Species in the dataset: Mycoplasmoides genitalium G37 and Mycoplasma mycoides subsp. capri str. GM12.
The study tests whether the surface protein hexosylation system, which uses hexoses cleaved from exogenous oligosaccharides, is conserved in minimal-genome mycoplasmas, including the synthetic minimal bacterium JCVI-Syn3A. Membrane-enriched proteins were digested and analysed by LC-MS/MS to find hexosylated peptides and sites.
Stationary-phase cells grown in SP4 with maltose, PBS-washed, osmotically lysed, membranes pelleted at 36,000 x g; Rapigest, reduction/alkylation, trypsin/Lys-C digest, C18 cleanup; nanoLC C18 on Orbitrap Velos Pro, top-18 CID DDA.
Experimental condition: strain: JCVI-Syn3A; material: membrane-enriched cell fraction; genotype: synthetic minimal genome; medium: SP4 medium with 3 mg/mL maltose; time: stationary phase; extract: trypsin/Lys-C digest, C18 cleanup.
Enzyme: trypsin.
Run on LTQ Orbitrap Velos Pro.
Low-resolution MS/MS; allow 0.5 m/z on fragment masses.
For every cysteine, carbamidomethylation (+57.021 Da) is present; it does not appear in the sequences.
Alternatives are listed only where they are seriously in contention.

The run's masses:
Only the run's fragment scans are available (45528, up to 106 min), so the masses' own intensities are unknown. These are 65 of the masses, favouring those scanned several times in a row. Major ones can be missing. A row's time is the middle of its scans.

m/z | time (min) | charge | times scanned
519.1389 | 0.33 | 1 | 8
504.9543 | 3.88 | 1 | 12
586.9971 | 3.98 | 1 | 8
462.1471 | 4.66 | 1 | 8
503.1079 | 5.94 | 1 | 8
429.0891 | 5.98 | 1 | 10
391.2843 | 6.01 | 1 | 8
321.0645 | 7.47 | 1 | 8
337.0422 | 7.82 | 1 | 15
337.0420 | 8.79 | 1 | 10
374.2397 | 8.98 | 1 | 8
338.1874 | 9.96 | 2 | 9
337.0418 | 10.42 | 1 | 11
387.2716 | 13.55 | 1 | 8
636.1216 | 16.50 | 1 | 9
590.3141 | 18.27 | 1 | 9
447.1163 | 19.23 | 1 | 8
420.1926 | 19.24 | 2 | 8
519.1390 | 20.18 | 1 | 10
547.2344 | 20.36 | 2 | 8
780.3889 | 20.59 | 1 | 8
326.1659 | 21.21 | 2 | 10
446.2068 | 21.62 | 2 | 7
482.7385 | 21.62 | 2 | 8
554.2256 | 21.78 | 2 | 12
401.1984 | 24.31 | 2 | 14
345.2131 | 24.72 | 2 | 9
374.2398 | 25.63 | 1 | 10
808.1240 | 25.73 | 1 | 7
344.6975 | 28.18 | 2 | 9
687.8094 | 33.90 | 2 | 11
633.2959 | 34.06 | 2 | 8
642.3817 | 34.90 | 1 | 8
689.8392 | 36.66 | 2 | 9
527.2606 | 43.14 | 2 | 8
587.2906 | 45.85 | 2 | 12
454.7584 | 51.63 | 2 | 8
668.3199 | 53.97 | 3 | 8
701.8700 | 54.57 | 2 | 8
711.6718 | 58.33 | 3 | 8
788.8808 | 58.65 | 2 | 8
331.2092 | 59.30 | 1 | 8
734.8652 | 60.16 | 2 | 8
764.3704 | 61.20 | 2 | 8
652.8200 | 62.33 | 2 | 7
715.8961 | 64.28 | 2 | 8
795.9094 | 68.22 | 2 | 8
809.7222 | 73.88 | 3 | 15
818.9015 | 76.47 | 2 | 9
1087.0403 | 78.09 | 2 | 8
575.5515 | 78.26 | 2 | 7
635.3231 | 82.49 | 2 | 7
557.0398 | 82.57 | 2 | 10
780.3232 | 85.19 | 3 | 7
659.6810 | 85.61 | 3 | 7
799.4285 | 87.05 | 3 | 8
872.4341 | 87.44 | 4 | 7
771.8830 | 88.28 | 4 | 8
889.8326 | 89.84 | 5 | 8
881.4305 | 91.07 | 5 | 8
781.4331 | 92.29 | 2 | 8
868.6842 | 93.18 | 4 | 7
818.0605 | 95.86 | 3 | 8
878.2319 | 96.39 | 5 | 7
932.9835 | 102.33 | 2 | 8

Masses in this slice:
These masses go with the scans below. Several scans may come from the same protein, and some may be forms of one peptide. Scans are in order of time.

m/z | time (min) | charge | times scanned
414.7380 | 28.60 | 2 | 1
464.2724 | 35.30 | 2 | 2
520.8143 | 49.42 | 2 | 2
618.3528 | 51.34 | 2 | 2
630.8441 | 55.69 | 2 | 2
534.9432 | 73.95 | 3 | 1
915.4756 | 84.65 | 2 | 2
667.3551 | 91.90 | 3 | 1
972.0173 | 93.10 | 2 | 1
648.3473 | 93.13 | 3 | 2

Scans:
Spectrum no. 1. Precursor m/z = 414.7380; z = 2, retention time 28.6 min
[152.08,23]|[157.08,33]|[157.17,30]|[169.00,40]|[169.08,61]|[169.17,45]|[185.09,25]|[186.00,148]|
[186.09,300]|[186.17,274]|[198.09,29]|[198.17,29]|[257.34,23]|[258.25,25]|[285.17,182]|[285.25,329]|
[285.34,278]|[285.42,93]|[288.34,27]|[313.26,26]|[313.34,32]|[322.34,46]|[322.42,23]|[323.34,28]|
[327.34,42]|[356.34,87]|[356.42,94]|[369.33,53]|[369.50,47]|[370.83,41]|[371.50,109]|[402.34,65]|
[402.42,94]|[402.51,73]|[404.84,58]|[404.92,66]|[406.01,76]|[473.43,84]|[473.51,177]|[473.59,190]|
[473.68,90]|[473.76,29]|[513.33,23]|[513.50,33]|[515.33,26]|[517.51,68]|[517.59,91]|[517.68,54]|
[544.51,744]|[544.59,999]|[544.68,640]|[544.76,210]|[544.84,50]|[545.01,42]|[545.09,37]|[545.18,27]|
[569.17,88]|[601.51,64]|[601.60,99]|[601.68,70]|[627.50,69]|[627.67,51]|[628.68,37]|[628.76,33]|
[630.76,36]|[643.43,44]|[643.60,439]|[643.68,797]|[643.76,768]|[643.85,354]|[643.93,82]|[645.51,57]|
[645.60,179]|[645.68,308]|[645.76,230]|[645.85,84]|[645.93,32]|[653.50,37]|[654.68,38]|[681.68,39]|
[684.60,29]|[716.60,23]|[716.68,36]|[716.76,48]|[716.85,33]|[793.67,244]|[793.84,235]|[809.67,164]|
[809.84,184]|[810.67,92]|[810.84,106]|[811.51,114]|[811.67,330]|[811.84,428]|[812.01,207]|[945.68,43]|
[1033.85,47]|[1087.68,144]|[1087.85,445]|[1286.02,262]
Proposed sequence: GQVAANIR
Confidence: 70%
Close rivals: -
Protein: Large ribosomal subunit protein uL6 (rplF, Q6MSP0, Mycoplasma mycoides), if the peptide is right
Identified fragments: 544.59 y5; 643.68 y6; 285.25 b3; 186.09 b2; 473.59 y4; 402.42 y3; 356.42 b4; 169.17 b2-NH3; 654.68 b7; 513.50 a6; 288.34 y2; 257.34 a3

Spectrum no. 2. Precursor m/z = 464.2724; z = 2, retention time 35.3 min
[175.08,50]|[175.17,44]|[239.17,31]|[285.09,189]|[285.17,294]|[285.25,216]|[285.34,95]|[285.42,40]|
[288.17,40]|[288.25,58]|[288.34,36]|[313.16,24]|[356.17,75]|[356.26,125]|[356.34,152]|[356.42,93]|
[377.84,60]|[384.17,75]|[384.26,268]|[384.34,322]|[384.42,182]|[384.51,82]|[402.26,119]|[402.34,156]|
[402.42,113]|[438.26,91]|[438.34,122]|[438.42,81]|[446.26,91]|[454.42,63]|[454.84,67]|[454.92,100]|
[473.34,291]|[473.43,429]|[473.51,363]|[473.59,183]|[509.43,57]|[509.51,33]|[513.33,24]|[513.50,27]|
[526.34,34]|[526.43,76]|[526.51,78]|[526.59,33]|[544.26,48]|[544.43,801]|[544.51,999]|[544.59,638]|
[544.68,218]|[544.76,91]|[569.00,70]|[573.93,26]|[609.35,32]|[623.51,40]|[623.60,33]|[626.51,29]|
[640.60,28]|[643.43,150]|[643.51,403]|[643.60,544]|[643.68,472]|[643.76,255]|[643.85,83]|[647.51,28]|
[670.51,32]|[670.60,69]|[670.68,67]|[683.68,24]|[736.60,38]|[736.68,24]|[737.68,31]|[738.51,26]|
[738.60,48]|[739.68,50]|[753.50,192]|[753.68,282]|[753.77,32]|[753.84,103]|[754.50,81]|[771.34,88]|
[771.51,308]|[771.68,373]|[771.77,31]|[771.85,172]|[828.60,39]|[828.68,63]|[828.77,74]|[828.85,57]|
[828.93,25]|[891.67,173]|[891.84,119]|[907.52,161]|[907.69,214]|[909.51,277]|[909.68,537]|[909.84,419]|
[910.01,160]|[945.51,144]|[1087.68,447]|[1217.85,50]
Proposed sequence: VGQVAANIR
Confidence: 90%
Close rivals: -
Protein: Large ribosomal subunit protein uL6 (rplF, Q6MSP0, Mycoplasma mycoides)
Identified fragments: 544.51 y5; 643.60 y6; 473.43 y4; 771.68 y7; 285.17 b3; 753.68 b8; 384.26 b4; 402.34 y3; 438.34 b5-NH3; 526.51 b6; 828.68 y8; 288.25 y2; 509.43 b6-NH3; 175.08 y1; 623.51 b7-NH3; 736.60 b8-NH3; 626.51 y6-NH3; 640.60 b7

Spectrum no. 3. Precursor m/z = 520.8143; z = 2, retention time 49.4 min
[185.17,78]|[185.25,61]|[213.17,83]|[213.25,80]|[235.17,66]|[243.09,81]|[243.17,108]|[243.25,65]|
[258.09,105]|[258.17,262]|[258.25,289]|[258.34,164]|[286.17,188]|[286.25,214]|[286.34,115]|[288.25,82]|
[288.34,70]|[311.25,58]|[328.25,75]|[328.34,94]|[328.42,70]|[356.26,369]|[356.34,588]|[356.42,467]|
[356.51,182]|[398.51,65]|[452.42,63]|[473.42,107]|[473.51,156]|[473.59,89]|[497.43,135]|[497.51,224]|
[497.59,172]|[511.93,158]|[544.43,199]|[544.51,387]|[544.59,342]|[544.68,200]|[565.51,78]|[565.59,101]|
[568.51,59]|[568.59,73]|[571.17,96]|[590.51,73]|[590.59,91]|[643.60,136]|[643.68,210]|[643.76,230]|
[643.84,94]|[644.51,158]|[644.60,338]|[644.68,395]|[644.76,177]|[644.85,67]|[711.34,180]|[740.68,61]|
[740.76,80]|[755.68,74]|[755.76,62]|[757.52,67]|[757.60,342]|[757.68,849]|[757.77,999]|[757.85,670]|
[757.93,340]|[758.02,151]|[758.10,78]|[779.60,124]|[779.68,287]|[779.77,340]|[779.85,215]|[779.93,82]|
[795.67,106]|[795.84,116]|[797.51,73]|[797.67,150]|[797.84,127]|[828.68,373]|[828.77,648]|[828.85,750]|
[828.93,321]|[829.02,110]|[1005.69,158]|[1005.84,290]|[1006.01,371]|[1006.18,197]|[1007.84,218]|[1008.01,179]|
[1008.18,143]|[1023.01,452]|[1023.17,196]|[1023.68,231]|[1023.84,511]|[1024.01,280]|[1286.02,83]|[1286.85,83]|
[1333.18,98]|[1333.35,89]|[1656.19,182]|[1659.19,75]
Proposed sequence: LVGQVAANIR
Confidence: 40%
Close rivals: -
Protein: Large ribosomal subunit protein uL6 (rplF, Q6MSP0, Mycoplasma mycoides), if the peptide is right
Identified fragments: 828.85 y8; 544.51 y5; 643.76 y6; 497.51 b5; 511.93 prec-H2O++; 473.51 y4; 213.17 b2; 288.25 y2; 568.59 b6; 398.51 b4; 185.25 a2

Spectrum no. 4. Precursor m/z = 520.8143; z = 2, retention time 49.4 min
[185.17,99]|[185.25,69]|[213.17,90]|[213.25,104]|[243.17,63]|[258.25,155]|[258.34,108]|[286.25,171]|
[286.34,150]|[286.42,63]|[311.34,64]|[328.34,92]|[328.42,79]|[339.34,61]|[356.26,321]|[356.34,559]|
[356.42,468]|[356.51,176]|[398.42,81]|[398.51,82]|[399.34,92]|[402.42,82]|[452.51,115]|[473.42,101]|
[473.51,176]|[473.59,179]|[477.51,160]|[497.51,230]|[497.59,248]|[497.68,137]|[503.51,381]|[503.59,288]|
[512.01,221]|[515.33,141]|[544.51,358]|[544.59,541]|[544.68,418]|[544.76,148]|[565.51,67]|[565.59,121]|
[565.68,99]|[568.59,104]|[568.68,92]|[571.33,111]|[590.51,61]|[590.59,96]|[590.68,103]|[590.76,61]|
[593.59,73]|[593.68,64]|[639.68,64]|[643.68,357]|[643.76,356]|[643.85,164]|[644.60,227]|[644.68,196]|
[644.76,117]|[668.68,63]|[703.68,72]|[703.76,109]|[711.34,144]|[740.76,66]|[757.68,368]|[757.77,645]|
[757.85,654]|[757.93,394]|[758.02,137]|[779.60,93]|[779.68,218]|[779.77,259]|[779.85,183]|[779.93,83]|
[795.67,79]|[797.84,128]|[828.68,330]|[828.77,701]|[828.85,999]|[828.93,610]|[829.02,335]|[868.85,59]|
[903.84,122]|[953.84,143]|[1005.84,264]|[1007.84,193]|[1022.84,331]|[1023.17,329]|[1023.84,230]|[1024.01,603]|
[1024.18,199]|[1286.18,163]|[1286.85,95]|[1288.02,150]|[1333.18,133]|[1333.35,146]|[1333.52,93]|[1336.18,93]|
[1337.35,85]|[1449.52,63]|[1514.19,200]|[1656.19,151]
Proposed sequence: LVGQVAANIR
Confidence: 40%
Close rivals: -
Protein: Large ribosomal subunit protein uL6 (rplF, Q6MSP0, Mycoplasma mycoides), if the peptide is right
Identified fragments: 828.85 y8; 544.59 y5; 643.68 y6; 497.59 b5; 512.01 prec-H2O++; 473.59 y4; 213.25 b2; 568.59 b6; 402.42 y3; 398.51 b4; 185.25 a2; 639.68 b7

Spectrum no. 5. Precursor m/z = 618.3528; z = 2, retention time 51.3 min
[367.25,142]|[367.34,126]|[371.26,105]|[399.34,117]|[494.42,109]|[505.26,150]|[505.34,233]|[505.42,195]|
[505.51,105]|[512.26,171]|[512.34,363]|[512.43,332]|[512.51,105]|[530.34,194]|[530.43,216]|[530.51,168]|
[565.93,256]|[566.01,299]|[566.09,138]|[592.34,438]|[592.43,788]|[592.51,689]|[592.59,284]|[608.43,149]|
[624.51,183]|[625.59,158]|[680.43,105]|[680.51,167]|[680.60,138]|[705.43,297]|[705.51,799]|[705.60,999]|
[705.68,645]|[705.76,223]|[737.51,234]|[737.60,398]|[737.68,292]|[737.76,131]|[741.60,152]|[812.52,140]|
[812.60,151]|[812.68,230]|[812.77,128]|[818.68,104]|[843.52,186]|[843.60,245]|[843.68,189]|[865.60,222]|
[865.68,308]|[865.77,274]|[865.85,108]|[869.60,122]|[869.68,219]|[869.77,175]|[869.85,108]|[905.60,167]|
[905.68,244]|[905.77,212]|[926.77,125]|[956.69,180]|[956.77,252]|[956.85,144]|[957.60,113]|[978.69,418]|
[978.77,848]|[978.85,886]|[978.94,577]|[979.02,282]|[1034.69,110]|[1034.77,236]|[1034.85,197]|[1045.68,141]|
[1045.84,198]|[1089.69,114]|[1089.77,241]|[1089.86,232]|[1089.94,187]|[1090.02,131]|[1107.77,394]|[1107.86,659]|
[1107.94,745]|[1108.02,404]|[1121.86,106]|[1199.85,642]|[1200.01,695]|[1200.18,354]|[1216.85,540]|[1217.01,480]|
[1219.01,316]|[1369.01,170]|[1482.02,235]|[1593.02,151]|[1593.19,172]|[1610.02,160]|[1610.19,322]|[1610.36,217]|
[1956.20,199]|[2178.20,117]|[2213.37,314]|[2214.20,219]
Proposed sequence: KELQITGVGYK
Confidence: 90%
Close rivals: -
Protein: Large ribosomal subunit protein uL6 (rplF, Q6MSP0, Mycoplasma mycoides)
Identified fragments: 978.85 y9; 1107.94 y10; 737.60 y7; 865.68 y8; 1089.77 b10; 869.68 b8; 624.51 y6; 367.25 y3; 926.77 b9; 371.26 b3

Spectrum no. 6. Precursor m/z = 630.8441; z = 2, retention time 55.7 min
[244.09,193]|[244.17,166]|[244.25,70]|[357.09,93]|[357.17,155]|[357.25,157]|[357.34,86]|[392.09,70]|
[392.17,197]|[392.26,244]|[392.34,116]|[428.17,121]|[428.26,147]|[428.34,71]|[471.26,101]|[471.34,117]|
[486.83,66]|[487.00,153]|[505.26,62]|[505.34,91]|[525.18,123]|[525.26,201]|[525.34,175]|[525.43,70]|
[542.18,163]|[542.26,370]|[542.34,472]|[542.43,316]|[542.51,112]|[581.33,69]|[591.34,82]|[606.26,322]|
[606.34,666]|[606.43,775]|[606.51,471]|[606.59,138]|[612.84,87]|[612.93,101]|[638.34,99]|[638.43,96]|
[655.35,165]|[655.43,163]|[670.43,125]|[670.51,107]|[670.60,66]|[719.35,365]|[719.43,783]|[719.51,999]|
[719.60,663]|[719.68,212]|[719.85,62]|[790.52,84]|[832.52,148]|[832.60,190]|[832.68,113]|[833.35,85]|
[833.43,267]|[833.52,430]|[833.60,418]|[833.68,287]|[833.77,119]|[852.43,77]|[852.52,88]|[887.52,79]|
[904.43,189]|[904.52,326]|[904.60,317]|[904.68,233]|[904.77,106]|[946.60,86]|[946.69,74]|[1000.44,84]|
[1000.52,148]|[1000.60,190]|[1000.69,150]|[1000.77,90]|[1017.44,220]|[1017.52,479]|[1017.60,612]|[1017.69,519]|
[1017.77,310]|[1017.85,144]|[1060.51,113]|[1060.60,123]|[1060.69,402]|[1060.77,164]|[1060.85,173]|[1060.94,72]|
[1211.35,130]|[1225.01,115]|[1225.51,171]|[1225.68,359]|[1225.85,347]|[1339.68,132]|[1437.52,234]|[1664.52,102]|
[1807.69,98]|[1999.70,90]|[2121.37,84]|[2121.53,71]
Proposed sequence: AENNLITITGSK
Confidence: 90%
Close rivals: -
Protein: Large ribosomal subunit protein uL6 (rplF, Q6MSP0, Mycoplasma mycoides)
Identified fragments: 719.51 y7; 606.43 y6; 542.34 b5; 1060.69 y10; 392.26 y4; 525.26 b5-NH3; 832.60 y8; 655.35 b6; 638.34 b6-NH3; 505.34 y5; 852.52 b8-NH3; 946.60 y9

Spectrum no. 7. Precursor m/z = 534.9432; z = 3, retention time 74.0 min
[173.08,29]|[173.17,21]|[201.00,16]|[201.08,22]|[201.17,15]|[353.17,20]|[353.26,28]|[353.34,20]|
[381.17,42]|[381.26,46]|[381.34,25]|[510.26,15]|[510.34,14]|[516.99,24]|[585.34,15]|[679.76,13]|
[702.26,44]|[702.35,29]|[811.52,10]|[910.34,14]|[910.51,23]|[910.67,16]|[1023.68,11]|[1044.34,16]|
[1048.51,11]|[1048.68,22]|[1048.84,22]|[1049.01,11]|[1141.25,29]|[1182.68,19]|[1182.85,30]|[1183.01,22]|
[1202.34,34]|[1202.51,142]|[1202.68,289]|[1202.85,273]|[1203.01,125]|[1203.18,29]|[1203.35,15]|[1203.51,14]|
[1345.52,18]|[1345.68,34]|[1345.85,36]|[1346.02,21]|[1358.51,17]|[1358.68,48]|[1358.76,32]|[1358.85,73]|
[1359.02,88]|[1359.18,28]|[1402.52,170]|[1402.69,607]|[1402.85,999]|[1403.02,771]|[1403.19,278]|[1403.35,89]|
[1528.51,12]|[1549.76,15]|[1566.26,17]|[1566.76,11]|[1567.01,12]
Proposed sequence: unknown

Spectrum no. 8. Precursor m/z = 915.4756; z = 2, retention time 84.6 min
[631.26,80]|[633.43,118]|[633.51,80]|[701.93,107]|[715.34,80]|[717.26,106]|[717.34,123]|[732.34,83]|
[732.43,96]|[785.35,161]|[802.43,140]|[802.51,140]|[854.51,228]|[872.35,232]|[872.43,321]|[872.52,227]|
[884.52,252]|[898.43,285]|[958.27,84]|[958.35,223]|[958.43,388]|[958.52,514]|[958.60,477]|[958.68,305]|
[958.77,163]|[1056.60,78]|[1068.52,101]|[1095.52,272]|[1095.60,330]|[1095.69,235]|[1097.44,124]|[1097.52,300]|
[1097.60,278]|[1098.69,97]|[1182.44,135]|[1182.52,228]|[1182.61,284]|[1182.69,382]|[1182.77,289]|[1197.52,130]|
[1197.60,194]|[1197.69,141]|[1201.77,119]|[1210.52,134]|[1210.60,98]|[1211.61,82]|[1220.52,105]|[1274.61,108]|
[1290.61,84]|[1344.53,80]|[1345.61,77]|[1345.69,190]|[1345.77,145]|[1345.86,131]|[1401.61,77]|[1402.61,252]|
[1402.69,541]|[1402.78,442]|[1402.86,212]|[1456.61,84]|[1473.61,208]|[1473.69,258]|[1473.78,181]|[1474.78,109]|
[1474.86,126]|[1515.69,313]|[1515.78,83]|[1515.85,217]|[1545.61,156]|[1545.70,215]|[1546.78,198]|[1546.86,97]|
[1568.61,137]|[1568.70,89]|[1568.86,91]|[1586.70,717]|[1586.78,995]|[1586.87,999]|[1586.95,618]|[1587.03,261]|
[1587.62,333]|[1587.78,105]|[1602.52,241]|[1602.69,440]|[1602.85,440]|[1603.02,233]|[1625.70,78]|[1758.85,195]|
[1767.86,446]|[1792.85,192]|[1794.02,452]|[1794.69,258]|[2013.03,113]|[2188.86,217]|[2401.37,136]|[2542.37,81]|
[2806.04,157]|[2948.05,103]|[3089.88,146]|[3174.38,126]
Proposed sequence: NLSLGYSHPVEFEIPK
Confidence: 99%
Close rivals: -
Protein: Large ribosomal subunit protein uL6 (rplF, Q6MSP0, Mycoplasma mycoides)
Identified fragments: 1586.87 b14; 1402.69 y12; 958.52 y8; 1602.69 y14; 1182.69 y10; 1095.60 y9; 872.43 b8; 1515.69 y13; 1473.69 b13; 854.51 b8-H2O; 1197.60 b11; 1345.69 y11; 717.34 b7-H2O; 633.43 y5; 701.93 y12++; 1068.52 b10; 1568.86 b14-H2O; 1456.61 b13-NH3; 1344.53 b12; 631.26 b6-NH3

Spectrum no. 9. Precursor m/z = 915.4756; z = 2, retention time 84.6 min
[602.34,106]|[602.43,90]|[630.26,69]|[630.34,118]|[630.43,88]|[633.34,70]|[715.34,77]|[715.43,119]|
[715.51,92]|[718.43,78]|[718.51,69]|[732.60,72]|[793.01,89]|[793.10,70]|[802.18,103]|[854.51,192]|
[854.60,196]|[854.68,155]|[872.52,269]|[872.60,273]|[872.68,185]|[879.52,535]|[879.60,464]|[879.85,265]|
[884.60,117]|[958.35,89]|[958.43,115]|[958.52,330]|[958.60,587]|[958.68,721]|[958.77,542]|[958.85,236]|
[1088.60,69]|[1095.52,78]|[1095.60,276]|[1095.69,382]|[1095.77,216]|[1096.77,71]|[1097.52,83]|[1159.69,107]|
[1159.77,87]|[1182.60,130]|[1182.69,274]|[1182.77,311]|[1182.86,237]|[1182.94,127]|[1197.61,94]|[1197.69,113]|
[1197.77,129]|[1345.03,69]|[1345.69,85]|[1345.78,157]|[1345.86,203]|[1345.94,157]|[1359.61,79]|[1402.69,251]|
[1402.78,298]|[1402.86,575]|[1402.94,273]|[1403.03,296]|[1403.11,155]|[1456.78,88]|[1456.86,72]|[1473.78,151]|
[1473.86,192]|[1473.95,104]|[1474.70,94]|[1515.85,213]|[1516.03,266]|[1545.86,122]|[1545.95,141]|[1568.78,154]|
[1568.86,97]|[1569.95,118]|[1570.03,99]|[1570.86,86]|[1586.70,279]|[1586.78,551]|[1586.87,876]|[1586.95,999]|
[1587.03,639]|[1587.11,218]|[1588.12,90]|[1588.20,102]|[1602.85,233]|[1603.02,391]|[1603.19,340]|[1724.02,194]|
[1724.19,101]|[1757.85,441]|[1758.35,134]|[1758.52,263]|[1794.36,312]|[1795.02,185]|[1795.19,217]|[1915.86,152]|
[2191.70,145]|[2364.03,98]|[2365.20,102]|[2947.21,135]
Same precursor as scan 8 and at about the same time. Shared peaks include scan 8's y5, y8, y9, y10, y11, y12, y13 and y14.
Proposed sequence: NLSLGYSHPVEFEIPK
Confidence: 90%
Close rivals: -
Protein: Large ribosomal subunit protein uL6 (rplF, Q6MSP0, Mycoplasma mycoides)
Identified fragments: 1586.95 b14; 958.68 y8; 1402.86 y12; 1603.02 y14; 1095.69 y9; 1182.77 y10; 872.60 b8; 1516.03 y13; 1345.86 y11; 854.60 b8-H2O; 1473.86 b13; 1568.78 b14-H2O; 1197.77 b11; 630.34 b6-H2O; 802.18 y14++; 1456.78 b13-NH3; 718.43 b7-NH3; 633.34 y5; 793.10 y14-H2O++; 1345.03 b12

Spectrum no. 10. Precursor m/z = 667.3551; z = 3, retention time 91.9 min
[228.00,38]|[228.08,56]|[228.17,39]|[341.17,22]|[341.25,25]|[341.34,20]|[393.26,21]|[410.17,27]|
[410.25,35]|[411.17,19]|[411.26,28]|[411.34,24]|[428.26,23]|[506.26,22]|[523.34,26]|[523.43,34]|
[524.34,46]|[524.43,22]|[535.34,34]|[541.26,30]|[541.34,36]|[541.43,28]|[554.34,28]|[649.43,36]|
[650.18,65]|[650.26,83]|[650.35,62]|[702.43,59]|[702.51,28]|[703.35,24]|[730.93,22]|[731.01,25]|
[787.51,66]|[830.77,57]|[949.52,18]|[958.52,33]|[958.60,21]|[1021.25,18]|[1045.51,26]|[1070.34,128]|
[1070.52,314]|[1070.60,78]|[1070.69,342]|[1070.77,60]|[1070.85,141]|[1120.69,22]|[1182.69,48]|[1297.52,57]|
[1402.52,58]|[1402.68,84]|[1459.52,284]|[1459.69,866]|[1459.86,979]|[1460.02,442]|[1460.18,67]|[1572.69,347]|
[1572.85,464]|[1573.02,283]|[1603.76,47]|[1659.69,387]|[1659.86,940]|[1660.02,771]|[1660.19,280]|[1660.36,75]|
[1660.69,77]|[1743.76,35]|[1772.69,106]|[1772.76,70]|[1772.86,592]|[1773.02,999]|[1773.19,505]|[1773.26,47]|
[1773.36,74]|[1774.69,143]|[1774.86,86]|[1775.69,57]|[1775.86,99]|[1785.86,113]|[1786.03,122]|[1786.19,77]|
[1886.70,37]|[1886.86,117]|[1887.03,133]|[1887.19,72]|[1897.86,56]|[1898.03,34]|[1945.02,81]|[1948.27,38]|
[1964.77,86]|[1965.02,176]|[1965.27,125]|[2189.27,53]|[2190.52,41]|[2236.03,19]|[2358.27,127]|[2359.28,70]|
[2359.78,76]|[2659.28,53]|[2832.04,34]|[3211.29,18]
Proposed sequence: unassigned

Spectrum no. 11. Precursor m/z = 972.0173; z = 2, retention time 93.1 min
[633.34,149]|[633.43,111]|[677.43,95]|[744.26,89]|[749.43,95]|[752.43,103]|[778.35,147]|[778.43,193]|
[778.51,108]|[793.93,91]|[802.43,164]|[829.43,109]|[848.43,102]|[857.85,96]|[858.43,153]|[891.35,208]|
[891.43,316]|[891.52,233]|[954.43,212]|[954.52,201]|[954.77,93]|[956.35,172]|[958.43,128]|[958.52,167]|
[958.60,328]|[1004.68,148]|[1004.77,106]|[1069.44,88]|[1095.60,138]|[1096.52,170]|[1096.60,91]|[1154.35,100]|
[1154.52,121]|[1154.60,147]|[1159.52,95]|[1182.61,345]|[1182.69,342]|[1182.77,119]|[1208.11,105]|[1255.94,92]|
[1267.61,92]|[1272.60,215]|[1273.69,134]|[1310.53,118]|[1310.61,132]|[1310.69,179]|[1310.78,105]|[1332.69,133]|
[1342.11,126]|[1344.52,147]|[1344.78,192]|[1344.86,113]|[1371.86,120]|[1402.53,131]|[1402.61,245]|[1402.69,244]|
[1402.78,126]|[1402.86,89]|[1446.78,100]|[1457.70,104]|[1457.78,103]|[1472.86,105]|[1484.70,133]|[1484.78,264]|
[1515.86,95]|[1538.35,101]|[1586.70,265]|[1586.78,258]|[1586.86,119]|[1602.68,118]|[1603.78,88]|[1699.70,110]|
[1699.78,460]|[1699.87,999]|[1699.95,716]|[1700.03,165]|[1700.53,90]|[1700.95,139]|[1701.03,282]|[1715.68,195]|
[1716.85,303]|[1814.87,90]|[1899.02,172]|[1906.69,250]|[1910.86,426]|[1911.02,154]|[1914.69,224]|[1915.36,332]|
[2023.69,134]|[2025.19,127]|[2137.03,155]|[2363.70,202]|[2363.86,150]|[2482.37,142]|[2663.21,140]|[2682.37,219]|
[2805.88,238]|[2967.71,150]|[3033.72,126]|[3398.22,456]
Against scan 8, this peptide measures about 113.08 Da heavier. The peaks in common include scan 8's y5, y8, y9, y10, y12, y13 and y14. Shifted by that mass: scan 8's b11 to 1310.69 (b12 here), b12 to 1457.70 (b13 here), b13 to 1586.70 (b14 here), b14 to 1699.87 (b15 here).
Proposed sequence: LNLSLGYSHPVEFEIPK
Confidence: 90%
Close rivals: -
Protein: Large ribosomal subunit protein uL6 (rplF, Q6MSP0, Mycoplasma mycoides)
Identified fragments: 1699.87 b15; 1182.61 y10; 958.60 y8; 1586.70 b14; 1402.61 y12; 1715.68 y15; 1310.69 b12; 858.43 y15++; 633.34 y5; 1095.60 y9; 1602.68 y14; 1457.70 b13; 848.43 b8; 1515.86 y13; 744.26 b7-NH3 or y6-H2O; 1603.78 y14 isotope

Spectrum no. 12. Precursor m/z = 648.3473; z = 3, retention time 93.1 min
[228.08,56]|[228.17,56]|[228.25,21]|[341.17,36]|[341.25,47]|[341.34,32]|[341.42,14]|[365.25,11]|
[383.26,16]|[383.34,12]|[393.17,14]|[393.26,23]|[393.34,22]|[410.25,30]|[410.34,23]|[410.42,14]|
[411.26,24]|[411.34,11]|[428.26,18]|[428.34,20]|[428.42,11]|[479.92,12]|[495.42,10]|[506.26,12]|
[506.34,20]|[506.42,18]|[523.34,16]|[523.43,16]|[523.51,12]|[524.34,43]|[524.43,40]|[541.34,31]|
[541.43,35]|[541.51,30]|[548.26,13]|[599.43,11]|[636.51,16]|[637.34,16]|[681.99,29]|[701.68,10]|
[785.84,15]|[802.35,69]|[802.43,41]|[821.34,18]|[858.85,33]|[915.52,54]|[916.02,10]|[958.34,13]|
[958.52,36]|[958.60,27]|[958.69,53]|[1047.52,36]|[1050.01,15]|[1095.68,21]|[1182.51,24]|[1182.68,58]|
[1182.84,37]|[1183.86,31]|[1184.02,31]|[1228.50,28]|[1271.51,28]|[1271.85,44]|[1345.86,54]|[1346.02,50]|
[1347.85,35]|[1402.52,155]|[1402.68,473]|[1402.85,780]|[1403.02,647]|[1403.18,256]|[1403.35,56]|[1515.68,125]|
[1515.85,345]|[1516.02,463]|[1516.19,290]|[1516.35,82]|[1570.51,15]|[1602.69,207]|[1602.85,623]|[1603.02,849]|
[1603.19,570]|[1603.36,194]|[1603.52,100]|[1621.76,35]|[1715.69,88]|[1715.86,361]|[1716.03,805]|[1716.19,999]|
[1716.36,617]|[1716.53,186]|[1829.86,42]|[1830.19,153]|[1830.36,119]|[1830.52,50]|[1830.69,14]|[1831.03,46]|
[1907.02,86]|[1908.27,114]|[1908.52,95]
The same neutral mass as scan 11, at another charge and at about the same time. The peaks in common include that scan's y8, y9, y10, y12, y13, y14 and y15++.
Proposed sequence: LNLSLGYSHPVEFEIPK
Confidence: 99%
Close rivals: -
Protein: Large ribosomal subunit protein uL6 (rplF, Q6MSP0, Mycoplasma mycoides)
Identified fragments: 1716.19 y15; 1603.02 y14; 1402.85 y12; 1516.02 y13; 1830.19 y16; 802.35 y14++; 1182.68 y10; 228.17 b2; 915.52 y16++; 1345.86 y11; 958.69 y8; 341.25 b3; 524.43 b5-NH3; 541.43 b5; 858.85 y15++; 410.34 b4-H2O; 1095.68 y9; 506.34 y13+++; 428.34 b4

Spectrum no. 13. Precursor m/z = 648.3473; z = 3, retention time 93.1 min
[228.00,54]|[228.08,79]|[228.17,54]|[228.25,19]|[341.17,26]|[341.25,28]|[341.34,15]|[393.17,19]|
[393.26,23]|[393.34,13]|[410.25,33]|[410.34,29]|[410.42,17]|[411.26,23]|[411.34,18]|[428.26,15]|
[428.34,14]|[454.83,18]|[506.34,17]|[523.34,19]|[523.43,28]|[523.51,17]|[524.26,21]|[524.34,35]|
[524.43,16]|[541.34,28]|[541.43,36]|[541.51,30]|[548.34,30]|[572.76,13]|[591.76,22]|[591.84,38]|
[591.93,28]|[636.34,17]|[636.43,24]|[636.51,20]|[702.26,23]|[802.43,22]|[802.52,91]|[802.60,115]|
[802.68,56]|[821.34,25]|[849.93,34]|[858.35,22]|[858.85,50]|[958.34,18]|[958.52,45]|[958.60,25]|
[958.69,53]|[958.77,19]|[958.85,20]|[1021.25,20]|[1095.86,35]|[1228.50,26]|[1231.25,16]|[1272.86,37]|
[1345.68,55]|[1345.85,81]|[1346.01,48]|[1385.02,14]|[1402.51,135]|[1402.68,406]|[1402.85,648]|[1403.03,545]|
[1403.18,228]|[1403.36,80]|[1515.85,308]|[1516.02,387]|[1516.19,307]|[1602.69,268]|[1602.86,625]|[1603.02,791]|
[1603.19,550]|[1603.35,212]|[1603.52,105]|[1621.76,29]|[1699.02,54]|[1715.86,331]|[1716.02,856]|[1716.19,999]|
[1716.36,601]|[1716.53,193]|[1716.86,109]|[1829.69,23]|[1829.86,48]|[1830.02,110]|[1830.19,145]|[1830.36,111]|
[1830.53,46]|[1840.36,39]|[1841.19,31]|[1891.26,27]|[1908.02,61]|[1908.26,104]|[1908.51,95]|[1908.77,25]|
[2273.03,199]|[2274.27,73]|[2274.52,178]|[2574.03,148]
Same precursor as scan 12 and at about the same time. Shared peaks include that scan's y9, y11, y12, y13, y14, y15, y15++ and y16.
Proposed sequence: LNLSLGYSHPVEFEIPK
Confidence: 90%
Close rivals: -
Protein: Large ribosomal subunit protein uL6 (rplF, Q6MSP0, Mycoplasma mycoides)
Identified fragments: 1716.19 y15; 1603.02 y14; 1402.85 y12; 1516.02 y13; 1830.19 y16; 1345.85 y11; 228.17 b2; 1699.02 y15-NH3; 958.69 y8; 858.85 y15++; 541.43 b5; 1095.86 y9; 548.34 y9++; 410.34 b4-H2O; 341.25 b3; 523.43 b5-H2O; 702.26 y12++

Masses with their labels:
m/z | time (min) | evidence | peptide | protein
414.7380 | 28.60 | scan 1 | GQVAANIR (uncertain) | rplF, if the peptide is right
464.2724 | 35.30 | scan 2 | VGQVAANIR | rplF
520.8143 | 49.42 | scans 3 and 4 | LVGQVAANIR (only a guess) | rplF, if the peptide is right
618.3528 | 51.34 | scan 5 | KELQITGVGYK | rplF
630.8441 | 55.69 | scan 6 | AENNLITITGSK | rplF
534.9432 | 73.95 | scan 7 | unassigned | -
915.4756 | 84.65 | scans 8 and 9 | NLSLGYSHPVEFEIPK | rplF
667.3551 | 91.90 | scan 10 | unassigned | -
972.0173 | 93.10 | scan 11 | LNLSLGYSHPVEFEIPK | rplF
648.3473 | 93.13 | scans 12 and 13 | LNLSLGYSHPVEFEIPK | rplF

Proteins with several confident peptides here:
- Scans 2, 5, 6, 8, 9, 11, 12 and 13: 5 peptides of Large ribosomal subunit protein uL6 (rplF, Q6MSP0, Mycoplasma mycoides). These scans cover residues 20-31, 86-96, 104-120 and 142-150 of its 180 residues. Scans 1, 3 and 4 may belong here too.